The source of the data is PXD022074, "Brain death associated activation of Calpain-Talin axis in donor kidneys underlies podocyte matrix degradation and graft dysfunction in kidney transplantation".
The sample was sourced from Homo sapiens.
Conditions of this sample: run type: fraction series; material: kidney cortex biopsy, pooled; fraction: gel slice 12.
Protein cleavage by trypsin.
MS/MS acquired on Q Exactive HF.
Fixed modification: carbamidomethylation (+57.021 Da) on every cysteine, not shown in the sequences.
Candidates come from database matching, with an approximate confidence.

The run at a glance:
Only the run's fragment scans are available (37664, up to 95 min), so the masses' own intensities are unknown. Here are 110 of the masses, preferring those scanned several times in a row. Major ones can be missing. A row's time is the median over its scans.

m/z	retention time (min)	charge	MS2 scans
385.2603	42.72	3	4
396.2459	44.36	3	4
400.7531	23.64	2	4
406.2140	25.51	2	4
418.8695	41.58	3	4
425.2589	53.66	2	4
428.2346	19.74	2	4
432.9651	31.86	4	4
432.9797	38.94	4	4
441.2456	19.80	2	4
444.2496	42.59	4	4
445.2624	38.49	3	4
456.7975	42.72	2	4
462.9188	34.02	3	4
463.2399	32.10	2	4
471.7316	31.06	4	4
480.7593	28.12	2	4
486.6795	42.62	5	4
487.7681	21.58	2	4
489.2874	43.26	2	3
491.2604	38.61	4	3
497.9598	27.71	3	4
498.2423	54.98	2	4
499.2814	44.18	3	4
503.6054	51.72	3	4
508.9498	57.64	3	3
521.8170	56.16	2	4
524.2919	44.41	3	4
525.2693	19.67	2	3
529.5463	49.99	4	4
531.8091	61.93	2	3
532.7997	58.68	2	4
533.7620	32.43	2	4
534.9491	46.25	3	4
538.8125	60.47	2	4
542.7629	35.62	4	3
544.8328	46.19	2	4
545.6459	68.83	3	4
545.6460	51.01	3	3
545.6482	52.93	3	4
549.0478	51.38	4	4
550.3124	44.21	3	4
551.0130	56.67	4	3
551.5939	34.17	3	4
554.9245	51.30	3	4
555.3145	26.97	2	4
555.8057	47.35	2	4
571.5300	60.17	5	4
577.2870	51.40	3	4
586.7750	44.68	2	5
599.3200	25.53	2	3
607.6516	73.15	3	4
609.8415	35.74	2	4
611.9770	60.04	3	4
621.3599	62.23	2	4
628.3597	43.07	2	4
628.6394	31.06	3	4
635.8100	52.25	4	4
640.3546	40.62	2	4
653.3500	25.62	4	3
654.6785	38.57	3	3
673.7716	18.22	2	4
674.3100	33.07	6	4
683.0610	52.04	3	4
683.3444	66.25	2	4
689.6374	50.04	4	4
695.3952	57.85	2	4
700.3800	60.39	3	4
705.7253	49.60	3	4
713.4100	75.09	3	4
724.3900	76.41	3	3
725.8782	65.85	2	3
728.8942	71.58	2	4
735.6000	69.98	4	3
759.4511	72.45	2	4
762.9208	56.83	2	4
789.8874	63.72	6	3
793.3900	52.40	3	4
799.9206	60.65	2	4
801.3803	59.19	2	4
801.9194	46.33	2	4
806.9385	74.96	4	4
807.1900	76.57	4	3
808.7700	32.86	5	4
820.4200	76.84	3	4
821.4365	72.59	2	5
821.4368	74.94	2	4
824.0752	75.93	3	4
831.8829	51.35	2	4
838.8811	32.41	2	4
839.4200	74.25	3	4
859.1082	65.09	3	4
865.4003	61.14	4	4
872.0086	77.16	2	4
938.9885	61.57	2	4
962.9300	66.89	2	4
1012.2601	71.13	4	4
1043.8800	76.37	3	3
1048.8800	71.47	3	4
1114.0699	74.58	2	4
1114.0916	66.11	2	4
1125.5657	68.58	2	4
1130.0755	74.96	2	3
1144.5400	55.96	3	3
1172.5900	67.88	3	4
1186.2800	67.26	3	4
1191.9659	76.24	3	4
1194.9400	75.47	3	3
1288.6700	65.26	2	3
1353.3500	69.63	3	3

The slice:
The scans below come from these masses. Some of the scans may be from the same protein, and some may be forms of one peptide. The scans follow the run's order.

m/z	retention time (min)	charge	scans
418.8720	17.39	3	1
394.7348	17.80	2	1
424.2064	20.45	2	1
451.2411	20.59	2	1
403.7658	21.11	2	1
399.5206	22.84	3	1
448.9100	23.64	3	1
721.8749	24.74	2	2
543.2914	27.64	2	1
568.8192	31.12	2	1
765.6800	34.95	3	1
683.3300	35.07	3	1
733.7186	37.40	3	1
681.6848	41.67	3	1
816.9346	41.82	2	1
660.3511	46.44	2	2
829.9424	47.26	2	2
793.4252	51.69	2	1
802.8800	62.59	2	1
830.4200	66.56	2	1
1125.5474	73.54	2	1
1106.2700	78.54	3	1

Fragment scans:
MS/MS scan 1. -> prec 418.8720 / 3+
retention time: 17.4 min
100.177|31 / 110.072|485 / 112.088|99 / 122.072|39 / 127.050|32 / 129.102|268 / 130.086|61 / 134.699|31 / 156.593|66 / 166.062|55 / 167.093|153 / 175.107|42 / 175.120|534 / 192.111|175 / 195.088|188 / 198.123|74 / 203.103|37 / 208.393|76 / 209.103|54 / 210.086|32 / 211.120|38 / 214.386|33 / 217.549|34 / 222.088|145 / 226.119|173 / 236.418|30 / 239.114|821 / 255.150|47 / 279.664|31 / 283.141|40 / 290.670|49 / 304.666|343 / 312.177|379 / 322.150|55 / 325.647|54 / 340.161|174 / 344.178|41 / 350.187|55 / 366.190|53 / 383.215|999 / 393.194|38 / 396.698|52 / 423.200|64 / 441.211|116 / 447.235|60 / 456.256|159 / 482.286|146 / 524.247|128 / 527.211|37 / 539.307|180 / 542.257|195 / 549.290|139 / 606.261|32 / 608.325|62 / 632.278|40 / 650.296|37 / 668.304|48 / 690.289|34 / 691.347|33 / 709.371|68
Suggested sequence: no peptide assigned

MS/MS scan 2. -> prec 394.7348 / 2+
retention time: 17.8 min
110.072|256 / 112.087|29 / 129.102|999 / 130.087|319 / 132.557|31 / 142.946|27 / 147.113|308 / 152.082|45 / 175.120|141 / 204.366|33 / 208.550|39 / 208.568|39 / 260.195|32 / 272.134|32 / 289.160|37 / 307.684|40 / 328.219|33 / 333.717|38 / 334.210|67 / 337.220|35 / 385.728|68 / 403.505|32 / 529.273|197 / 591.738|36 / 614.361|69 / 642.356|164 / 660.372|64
Suggested sequence: KQANSIK (confidence 55%); alternatively something unlisted (confidence 45%)
Assigned peaks:
y1-H2O	129.102
y1-NH3	130.087
y1	147.113
y2	260.195
p-H2O 2+	385.728
b5	529.273
a6	614.361
b6	642.356
y6	660.372

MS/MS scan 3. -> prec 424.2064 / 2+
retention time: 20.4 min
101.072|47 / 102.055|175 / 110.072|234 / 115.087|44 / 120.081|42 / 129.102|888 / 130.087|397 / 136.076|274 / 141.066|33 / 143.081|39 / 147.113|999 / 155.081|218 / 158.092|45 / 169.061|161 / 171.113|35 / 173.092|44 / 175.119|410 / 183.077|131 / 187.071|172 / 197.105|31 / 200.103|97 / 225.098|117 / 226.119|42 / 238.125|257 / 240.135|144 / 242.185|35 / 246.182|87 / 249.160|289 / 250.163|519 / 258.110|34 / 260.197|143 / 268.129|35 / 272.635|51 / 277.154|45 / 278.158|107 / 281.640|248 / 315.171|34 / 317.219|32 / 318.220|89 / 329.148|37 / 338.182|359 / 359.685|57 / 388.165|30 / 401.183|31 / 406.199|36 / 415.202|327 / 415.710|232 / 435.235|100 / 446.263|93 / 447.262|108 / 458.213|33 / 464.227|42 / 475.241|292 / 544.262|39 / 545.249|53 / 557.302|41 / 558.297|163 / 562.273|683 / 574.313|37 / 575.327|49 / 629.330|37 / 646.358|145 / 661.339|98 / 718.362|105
Suggested sequence: EGVSHYR (confidence 99%)
Assigned peaks:
a1	102.055
H immonium	110.072
Y immonium	136.076
y1-NH3	158.092
b2-H2O	169.061
y1	175.119
b2	187.071
b3-H2O	268.129
y4-H2O 2+	272.635
y4 2+	281.640
y2	338.182
y6 2+	359.685
p-H2O 2+	415.202
y3-NH3	458.213
y3	475.241
y4-H2O	544.262
y4-NH3	545.249
y4	562.273
y5	661.339
y6	718.362

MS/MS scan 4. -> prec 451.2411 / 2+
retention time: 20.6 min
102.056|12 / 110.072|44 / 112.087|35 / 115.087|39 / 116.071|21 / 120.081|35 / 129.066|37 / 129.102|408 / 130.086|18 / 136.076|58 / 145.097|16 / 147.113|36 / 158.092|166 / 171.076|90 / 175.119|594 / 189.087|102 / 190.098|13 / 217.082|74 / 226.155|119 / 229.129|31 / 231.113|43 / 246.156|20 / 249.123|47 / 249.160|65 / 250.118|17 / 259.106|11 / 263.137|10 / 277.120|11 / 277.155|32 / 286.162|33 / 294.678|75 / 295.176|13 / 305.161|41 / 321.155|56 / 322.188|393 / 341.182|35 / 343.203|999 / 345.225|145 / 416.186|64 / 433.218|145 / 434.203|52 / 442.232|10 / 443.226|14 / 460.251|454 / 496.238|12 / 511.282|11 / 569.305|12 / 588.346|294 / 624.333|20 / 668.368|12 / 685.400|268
Suggested sequence: TDPKDVAR (confidence 99%)
Assigned peaks:
R-NH3 immonium	112.087
y1-NH3	158.092
y1	175.119
a2	189.087
b2	217.082
internal PK	226.155
y2-NH3	229.129
y2	246.156
y5-NH3 2+	286.162
y5 2+	294.678
internal DPK	341.182
y6 2+	343.203
y3	345.225
b4	442.232
y4-NH3	443.226
y4	460.251
y5	588.346
y6-NH3	668.368
y6	685.400

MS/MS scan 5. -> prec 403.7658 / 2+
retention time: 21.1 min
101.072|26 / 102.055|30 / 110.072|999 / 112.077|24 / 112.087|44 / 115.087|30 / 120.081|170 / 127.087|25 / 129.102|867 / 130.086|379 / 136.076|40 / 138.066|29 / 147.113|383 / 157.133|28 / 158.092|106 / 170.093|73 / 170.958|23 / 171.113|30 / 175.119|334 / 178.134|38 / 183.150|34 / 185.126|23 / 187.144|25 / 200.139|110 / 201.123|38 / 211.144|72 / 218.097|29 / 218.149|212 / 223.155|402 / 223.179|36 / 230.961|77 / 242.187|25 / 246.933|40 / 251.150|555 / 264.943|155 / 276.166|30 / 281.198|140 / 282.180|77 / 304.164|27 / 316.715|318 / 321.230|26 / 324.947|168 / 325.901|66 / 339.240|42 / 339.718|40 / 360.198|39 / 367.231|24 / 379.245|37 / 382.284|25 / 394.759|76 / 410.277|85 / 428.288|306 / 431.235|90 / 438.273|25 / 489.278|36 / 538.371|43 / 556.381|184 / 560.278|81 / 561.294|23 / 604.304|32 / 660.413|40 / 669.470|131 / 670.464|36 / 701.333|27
Suggested sequence: HLKPLAK (confidence 98%)
Assigned peaks:
H immonium	110.072
y1-H2O	129.102
y1-NH3	130.086
y1	147.113
internal PL-CO	183.150
y2-H2O	200.139
y2-NH3	201.123
internal PL	211.144
y2	218.149
a2	223.155
internal LK	242.187
b2	251.150
internal PLA	282.180
internal LKP	339.240
b3	379.245
p-H2O 2+	394.759
y4-H2O	410.277
y4	428.288
y5	556.381
b6	660.413
y6	669.470

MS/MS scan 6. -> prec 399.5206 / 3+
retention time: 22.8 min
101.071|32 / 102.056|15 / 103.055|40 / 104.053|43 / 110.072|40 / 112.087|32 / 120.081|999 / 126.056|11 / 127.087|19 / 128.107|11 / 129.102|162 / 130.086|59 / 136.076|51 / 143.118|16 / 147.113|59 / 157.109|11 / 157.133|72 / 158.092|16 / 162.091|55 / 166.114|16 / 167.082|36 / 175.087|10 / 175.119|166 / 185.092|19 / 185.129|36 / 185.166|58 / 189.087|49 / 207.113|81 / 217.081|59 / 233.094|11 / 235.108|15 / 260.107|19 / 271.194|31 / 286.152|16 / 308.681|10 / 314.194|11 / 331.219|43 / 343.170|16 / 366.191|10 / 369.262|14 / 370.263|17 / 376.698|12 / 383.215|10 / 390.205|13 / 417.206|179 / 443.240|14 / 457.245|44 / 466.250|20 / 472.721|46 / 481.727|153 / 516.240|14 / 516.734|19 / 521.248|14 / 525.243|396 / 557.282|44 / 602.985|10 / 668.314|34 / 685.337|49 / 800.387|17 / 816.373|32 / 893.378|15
Suggested sequence: FSEMQNERR (confidence 99%)
Assigned peaks:
Q immonium	101.071
E immonium	102.056
M immonium	104.053
R-NH3 immonium	112.087
F immonium	120.081
y1-H2O	157.109
y1-NH3	158.092
y2 2+	166.114
y1	175.119
internal SE-CO	189.087
a2	207.113
internal SE	217.081
b2	235.108
internal MQ	260.107
internal ER	286.152
y2-NH3	314.194
y2	331.219
y5-NH3 2+	343.170
y6 2+	417.206
y3-NH3	443.240
y7-H2O 2+	472.721
y7 2+	481.727
y8-H2O 2+	516.240
y8-NH3 2+	516.734
y8 2+	525.243
y4-NH3	557.282
y5-NH3	685.337
y6-NH3	816.373

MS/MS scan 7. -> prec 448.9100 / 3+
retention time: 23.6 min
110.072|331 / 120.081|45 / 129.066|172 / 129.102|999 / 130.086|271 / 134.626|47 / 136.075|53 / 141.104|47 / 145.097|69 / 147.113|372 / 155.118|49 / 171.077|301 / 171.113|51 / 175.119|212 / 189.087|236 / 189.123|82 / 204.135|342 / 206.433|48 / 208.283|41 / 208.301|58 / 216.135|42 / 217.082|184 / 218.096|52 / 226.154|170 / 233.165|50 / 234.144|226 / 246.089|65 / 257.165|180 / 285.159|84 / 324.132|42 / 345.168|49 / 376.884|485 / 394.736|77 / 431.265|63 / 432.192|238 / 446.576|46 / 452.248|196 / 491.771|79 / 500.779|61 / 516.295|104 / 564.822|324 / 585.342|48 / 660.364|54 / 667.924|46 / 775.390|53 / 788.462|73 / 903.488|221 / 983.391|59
Against scan 4, the neutral mass is about 443.24 Da heavier. Shared peaks include that scan's b2. Shifted by that mass, divided by the ion's charge: scan 4's y3 to 788.462 (y7 here), y4 to 903.488 (y8 here), y5 2+ to 516.295 (y9 2+ here), y6 2+ to 564.822 (y10 2+ here).
Suggested sequence: TDPKDVARVESK (confidence 99%)
Assigned peaks:
y1-H2O	129.102
y1-NH3	130.086
y1	147.113
a2	189.087
y2-H2O	216.135
b2	217.082
y2	234.144
y10 3+	376.884
y7 2+	394.736
y8 2+	452.248
b9 2+	491.771
y9 2+	516.295
y10 2+	564.822
y7	788.462
y8	903.488

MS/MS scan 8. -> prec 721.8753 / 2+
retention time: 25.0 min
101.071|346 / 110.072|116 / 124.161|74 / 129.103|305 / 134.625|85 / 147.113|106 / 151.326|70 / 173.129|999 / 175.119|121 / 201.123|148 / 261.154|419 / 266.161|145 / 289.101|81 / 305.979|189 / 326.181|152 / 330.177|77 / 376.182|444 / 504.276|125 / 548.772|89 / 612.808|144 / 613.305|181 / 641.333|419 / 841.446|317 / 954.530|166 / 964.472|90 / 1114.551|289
Suggested sequence: SIQCLTVHKN[Deamidated]GGK (confidence 99%)
Assigned peaks:
Q immonium	101.071
H immonium	110.072
y1-H2O	129.103
y1	147.113
a2	173.129
b2	201.123
y3	261.154
internal HK	266.161
y4	376.182
y5	504.276
y10-H2O 2+	548.772
y11-H2O 2+	612.808
y11-NH3 2+	613.305
y6	641.333
y8	841.446
y9	954.530
y10	1114.551

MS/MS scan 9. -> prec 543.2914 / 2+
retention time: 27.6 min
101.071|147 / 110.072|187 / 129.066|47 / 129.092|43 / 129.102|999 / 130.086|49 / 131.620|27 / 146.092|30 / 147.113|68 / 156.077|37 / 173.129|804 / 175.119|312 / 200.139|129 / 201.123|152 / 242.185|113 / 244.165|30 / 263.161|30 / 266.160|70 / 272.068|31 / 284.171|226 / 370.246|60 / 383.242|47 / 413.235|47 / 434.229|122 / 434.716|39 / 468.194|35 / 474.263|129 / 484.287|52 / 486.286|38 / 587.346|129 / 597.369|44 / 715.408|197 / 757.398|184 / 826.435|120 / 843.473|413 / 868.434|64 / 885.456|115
Against scan 8, the neutral mass is about 357.17 Da lighter. The peaks in common include scan 8's b2 and y1. Moved by the same mass: scan 8's y6 to 284.171 (y2 here), y8 to 484.287 (y4 here), y9 to 597.369 (y5 here), y10 to 757.398 (y6 here).
Suggested sequence: SIQCLTVHK (confidence 99%)
Assigned peaks:
Q immonium	101.071
H immonium	110.072
y1-H2O	129.102
y1-NH3	130.086
y1	147.113
a2	173.129
b2	201.123
y2-H2O	266.160
y2	284.171
y3	383.242
y7-H2O 2+	434.229
y7-NH3 2+	434.716
y4	484.287
y5	597.369
y6	757.398
y7-NH3	868.434
y7	885.456

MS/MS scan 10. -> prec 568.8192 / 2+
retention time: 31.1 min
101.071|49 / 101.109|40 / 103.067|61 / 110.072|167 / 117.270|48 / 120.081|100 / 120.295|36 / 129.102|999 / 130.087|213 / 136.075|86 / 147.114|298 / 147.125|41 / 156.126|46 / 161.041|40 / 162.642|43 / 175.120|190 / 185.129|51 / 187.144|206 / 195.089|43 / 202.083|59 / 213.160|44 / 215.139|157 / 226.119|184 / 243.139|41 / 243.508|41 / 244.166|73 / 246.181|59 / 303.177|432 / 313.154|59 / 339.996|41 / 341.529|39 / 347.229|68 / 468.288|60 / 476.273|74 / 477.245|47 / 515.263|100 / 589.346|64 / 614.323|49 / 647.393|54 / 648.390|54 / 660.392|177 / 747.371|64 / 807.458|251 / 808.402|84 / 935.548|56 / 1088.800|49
Suggested sequence: SNKFAIETVK (confidence 99%)
Assigned peaks:
F immonium	120.081
y1-H2O	129.102
y1-NH3	130.087
y1	147.114
b2	202.083
y2	246.181
b3-NH3	313.154
y3	347.229
y8 2+	468.288
y4	476.273
b4	477.245
y5	589.346
y6	660.392
y7	807.458
y8	935.548

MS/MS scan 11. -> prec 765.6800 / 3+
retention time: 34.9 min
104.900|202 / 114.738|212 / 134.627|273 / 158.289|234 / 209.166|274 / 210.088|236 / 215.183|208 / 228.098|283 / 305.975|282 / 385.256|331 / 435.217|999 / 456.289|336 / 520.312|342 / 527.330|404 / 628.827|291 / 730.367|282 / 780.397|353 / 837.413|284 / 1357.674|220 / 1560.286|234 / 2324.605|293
Suggested sequence: GSTESCNTTTE[Methyl]DEDLKGAPLR (confidence 10%); alternatively GSTESCNTTTEDE[Methyl]DLKGAPLR (confidence 10%); alternatively GSTESCNTTTEDED[Methyl]LKGAPLR (confidence 5%); alternatively GSTESCNTTTED[Methyl]EDLKGAPLR (confidence 5%); alternatively something unlisted (confidence 70%)
The peaks do not settle the modification site.
Assigned peaks, taking the likeliest candidate:
b3-H2O	228.098
y3	385.256
y4	456.289
y11 2+	628.827
y14 2+	780.397
y15 2+	837.413
y12	1357.674

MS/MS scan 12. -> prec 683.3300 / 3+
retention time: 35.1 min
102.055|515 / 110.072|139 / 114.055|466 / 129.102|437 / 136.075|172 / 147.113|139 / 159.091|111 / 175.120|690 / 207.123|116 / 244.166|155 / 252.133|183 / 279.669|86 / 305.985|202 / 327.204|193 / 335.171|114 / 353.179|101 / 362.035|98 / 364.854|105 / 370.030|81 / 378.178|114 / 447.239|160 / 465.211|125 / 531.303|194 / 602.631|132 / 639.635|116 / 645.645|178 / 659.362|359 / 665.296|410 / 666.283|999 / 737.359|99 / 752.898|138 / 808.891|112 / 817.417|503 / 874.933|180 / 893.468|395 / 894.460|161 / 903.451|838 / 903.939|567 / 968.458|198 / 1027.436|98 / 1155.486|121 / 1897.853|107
Suggested sequence: [Acetyl]-AEGDEAARGQQPHQGLWR (confidence 99%)
Assigned peaks:
E immonium	102.055
H immonium	110.072
b1	114.055
W immonium	159.091
y1	175.120
y7 2+	447.239
y4	531.303
y16 3+	602.631
y17 3+	645.645
y5	659.362
y13 2+	752.898
y14-NH3 2+	808.891
y14 2+	817.417
y15 2+	874.933
y7	893.468
y16 2+	903.451
b10	1027.436
b11	1155.486

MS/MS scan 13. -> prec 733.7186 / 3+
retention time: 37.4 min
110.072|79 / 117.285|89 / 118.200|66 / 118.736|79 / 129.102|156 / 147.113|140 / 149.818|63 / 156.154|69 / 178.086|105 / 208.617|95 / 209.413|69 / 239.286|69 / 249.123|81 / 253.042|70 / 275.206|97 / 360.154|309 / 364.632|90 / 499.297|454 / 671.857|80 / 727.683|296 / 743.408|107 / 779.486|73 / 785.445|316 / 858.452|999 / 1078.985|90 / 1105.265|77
Suggested sequence: RVVGSPFDPTTEQGPQIDKK (confidence 90%)
Assigned peaks:
y1-H2O	129.102
y1	147.113
y2	275.206
internal PFD	360.154
b5	499.297
b7	743.408
y7	785.445
b8	858.452

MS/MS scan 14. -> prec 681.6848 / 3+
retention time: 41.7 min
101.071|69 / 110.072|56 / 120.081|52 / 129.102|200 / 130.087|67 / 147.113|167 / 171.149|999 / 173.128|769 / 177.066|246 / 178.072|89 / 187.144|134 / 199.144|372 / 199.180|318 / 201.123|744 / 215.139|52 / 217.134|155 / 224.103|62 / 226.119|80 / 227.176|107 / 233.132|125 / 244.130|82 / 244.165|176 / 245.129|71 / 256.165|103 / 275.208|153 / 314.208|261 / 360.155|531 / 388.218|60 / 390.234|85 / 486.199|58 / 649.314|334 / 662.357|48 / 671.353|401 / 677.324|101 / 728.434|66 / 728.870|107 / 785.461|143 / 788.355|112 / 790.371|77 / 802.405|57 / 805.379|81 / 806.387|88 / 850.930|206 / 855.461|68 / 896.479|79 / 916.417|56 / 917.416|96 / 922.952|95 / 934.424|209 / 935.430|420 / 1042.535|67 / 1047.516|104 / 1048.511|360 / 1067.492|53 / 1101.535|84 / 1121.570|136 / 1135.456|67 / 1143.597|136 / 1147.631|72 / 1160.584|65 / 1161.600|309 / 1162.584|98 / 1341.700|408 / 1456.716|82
Relative to scan 13, the neutral mass is about 156.10 Da lighter. The peaks in common include scan 13's y1, y2 and y7.
Suggested sequence: VVGSPFDPTTEQGPQIDKK (confidence 99%)
Assigned peaks:
Q immonium	101.071
F immonium	120.081
y1-H2O	129.102
y1-NH3	130.087
y1	147.113
a2	171.149
b2	199.144
internal VGS-H2O	226.119
internal VGS	244.130
b3	256.165
y2	275.208
internal PFD	360.155
y3	390.234
y12-H2O 2+	662.357
y12 2+	671.353
y6	728.434
y13 2+	728.870
y7	785.461
y14 2+	802.405
y15 2+	850.930
y8-NH3	896.479
y17 2+	922.952
y10	1143.597
y12	1341.700
y13	1456.716

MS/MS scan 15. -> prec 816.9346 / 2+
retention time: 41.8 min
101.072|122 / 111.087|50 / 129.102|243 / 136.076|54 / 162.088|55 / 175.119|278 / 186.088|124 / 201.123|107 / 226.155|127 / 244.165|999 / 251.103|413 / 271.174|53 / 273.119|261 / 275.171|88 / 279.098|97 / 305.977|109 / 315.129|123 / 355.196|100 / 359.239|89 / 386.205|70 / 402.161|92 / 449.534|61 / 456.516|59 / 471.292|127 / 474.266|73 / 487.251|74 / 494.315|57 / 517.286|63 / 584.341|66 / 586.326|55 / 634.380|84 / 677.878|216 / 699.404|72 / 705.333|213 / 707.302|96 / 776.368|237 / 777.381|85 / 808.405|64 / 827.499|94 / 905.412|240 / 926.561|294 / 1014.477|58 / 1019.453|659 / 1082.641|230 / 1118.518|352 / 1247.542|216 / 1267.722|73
Suggested sequence: DYSGQGVVKLDVQPK (confidence 99%)
Assigned peaks:
Q immonium	101.072
y1-H2O	129.102
Y immonium	136.076
internal GQ	186.088
y2-H2O	226.155
y2	244.165
a2	251.103
internal SGQ	273.119
b2	279.098
y3-NH3	355.196
y4	471.292
y5	586.326
y12 2+	634.380
y13 2+	677.878
y6	699.404
b7	707.302
p-NH3 2+	808.405
y7	827.499
y8	926.561
y10	1082.641
y12	1267.722
Another precursor seems to contribute: ISGQEVNEAACDIAR (2+), giving y1 175.119, b2 201.123, y3 359.239, b4 386.205, y4 474.266, y6 705.333, y7 776.368, y8 905.412, y9 1019.453

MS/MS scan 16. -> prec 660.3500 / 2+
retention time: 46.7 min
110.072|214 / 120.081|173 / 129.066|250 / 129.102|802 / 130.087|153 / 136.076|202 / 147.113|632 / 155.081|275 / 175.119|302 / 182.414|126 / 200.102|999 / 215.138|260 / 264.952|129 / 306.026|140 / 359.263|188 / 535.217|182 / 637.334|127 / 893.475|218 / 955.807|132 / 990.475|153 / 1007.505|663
Suggested sequence: AGALNSNDAFVLK (confidence 99%)
Assigned peaks:
F immonium	120.081
b2	129.066
y1-H2O	129.102
y1-NH3	130.087
y1	147.113
b3	200.102
y3	359.263
y8	893.475
y9-NH3	990.475
y9	1007.505

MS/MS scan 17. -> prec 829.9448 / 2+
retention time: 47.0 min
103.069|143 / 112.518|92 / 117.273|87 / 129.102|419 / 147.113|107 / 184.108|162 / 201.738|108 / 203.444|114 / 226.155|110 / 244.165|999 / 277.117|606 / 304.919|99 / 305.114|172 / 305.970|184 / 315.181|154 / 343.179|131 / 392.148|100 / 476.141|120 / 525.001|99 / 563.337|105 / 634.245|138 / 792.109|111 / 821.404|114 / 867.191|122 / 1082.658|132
Suggested sequence: [Delta:H(2)C(2)]-DYSGQGVVKLDVQPK (confidence 40%); alternatively something unlisted (confidence 60%)
Assigned peaks:
y1-H2O	129.102
y1	147.113
y2-H2O	226.155
y2	244.165
a2	277.117
b2	305.114
b3	392.148
b6	634.245
y10	1082.658

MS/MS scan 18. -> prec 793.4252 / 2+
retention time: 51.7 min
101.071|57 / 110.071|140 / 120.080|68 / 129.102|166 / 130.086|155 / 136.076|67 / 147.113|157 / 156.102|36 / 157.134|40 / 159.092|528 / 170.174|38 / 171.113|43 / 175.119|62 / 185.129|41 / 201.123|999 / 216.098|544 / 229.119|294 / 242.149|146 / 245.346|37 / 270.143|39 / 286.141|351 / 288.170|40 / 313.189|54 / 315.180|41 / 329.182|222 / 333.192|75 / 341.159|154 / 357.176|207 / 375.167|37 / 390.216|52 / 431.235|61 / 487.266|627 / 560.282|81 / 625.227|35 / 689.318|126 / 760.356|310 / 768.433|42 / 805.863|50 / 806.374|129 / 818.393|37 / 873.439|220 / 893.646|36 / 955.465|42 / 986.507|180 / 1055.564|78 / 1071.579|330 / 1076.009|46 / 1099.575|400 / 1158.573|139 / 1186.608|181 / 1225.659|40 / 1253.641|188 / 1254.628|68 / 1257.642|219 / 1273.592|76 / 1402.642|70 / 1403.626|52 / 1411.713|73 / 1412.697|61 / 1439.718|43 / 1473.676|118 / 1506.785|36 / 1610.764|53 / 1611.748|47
Suggested sequence: TNLAMMRPALPGWK (confidence 90%)
Assigned peaks:
y1-H2O	129.102
y1-NH3	130.086
y1	147.113
internal LA-CO	157.134
W immonium	159.092
internal LA	185.129
b2	216.098
y2-H2O	315.180
b3	329.182
y2	333.192
internal PGW	341.159
y3	390.216
y4	487.266
y7	768.433
b7	818.393
b9	986.507
y9	1055.564
a10	1071.579
b10	1099.575
y10	1186.608
a12	1225.659
b12	1253.641
y11	1257.642
b13	1439.718

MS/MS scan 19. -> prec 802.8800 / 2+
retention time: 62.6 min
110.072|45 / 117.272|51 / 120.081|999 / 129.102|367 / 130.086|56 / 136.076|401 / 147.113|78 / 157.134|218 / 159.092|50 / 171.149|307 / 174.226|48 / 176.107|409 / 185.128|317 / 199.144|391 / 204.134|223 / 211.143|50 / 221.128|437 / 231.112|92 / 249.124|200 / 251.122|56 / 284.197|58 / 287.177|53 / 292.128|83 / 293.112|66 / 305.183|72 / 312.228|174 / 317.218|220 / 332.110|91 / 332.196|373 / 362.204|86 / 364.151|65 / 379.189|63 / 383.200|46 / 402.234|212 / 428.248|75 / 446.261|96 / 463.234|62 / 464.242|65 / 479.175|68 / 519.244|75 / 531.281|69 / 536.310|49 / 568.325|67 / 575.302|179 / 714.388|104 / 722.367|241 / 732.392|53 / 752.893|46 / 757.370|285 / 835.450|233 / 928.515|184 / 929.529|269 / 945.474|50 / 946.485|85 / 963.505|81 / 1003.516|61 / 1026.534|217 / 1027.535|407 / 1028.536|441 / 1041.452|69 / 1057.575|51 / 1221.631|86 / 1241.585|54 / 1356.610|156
Suggested sequence: FTDDYQLFEELGK (confidence 99%)
Assigned peaks:
F immonium	120.081
y1-H2O	129.102
y1-NH3	130.086
Y immonium	136.076
y1	147.113
y2	204.134
a2	221.128
b2-H2O	231.112
b2	249.124
y3	317.218
internal TDD	332.110
b3	364.151
y4-H2O	428.248
y4	446.261
b4	479.175
internal LFEE	519.244
y5	575.302
y6	722.367
y7	835.450
y8-NH3	946.485
y8	963.505
y10	1241.585
y11	1356.610
Another precursor seems to contribute: AIFMIPTNPPPTFR (2+), giving b2 185.128, b3 332.196, b4 463.234, y6 714.388, y9 1026.534

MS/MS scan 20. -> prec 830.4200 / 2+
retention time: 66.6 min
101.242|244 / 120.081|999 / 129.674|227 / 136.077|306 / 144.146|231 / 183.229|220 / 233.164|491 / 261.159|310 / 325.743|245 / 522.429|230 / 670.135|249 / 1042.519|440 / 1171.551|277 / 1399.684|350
Suggested sequence: IFVEESIYEEFVR (confidence 80%); alternatively something unlisted (confidence 20%)
Assigned peaks:
F immonium	120.081
Y immonium	136.077
a2	233.164
b2	261.159
y8	1042.519
y9	1171.551
y11	1399.684

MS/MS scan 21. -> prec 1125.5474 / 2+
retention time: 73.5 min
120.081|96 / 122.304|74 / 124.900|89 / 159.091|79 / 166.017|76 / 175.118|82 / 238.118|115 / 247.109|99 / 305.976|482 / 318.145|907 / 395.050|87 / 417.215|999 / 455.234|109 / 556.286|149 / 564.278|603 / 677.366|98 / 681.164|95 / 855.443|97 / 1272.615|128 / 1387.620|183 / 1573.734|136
Suggested sequence: [Acetyl]-FGAVFLWDSGSSVGEITGHNK (confidence 90%)
Assigned peaks:
F immonium	120.081
W immonium	159.091
b2	247.109
b3	318.145
b4	417.215
y4	455.234
y5	556.286
b5	564.278
b6	677.366
y8	855.443
y13	1272.615
y14	1387.620
y15	1573.734

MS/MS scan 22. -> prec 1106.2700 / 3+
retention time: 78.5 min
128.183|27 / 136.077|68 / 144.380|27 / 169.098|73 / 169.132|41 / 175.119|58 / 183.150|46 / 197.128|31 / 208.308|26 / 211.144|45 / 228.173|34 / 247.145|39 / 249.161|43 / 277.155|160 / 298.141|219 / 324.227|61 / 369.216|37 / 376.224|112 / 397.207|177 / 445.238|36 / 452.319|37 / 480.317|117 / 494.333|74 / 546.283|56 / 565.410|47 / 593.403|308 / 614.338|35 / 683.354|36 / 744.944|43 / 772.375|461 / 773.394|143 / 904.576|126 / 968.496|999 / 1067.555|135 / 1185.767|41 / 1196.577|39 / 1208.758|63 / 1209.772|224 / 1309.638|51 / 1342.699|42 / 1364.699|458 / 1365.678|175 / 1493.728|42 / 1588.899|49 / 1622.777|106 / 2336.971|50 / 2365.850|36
Suggested sequence: VPEARPNSMVVEHPEFLKAGKEPGLQIWR with an M+2 precursor (confidence 30%); alternatively something unlisted (confidence 70%)
Assigned peaks:
a2	169.132
y1	175.119
b2	197.128
b5 2+	277.155
b4	397.207
b14 2+	772.375
b12	1309.638

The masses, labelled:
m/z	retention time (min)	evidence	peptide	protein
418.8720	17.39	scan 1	unknown	-
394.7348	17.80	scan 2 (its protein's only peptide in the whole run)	KQANSIK (uncertain)	LAMA2, if the peptide is right (rests on one peptide)
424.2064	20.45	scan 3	EGVSHYR	PIGT
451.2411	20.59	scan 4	TDPKDVAR	PCK2
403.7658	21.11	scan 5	HLKPLAK	SERPINA7
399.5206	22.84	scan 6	FSEMQNERR	MTPAP
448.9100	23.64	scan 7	TDPKDVARVESK	PCK2
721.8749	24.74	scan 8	SIQCLTVHKN[Deamidated]GGK	WDR1
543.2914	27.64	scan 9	SIQCLTVHK	WDR1
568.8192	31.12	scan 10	SNKFAIETVK	MTPAP
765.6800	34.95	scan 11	GSTESCNTTTE[Methyl]DEDLKGAPLR (only a guess)	a variant or close relative of CAMK2G, if the peptide is right
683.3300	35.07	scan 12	[Acetyl]-AEGDEAARGQQPHQGLWR	ATL2
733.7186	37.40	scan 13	RVVGSPFDPTTEQGPQIDKK	ALDH1A2
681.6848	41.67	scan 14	VVGSPFDPTTEQGPQIDKK	ALDH1A2
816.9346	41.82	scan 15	DYSGQGVVKLDVQPK	WDR1
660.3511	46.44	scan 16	AGALNSNDAFVLK	GSN
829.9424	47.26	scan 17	[Delta:H(2)C(2)]-DYSGQGVVKLDVQPK (only a guess)	WDR1, if the peptide is right
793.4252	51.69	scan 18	TNLAMMRPALPGWK	PCK2
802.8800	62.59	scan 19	FTDDYQLFEELGK	CAMK2G
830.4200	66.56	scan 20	IFVEESIYEEFVR (uncertain)	ALDH1A2, if the peptide is right
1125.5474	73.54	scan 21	[Acetyl]-FGAVFLWDSGSSVGEITGHNK	WDR1
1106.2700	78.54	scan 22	VPEARPNSMVVEHPEFLKAGKEPGLQIWR with an M+2 precursor (only a guess)	GSN, if the peptide is right

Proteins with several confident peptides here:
- Scans 4, 7 and 18: 3 peptides of Phosphoenolpyruvate carboxykinase [GTP], mitochondrial (PCK2, Q16822). These scans cover residues 97-108 and 309-322 of its 640 residues.
- Scans 6 and 10: 2 peptides of Poly(A) RNA polymerase, mitochondrial (MTPAP, Q9NVV4). These scans cover residues 63-71 and 546-555 of its 582 residues.
- Scans 8, 9, 15 and 21: 4 peptides of WD repeat-containing protein 1 (WDR1, O75083). These scans cover residues 127-147, 322-334 and 397-411 of its 606 residues. Scan 17 may belong here too.
- Scans 13 and 14: 2 peptides of Retinal dehydrogenase 2 (ALDH1A2, O94788). These scans cover residues 347-366 of its 518 residues. Scan 20 may belong here too.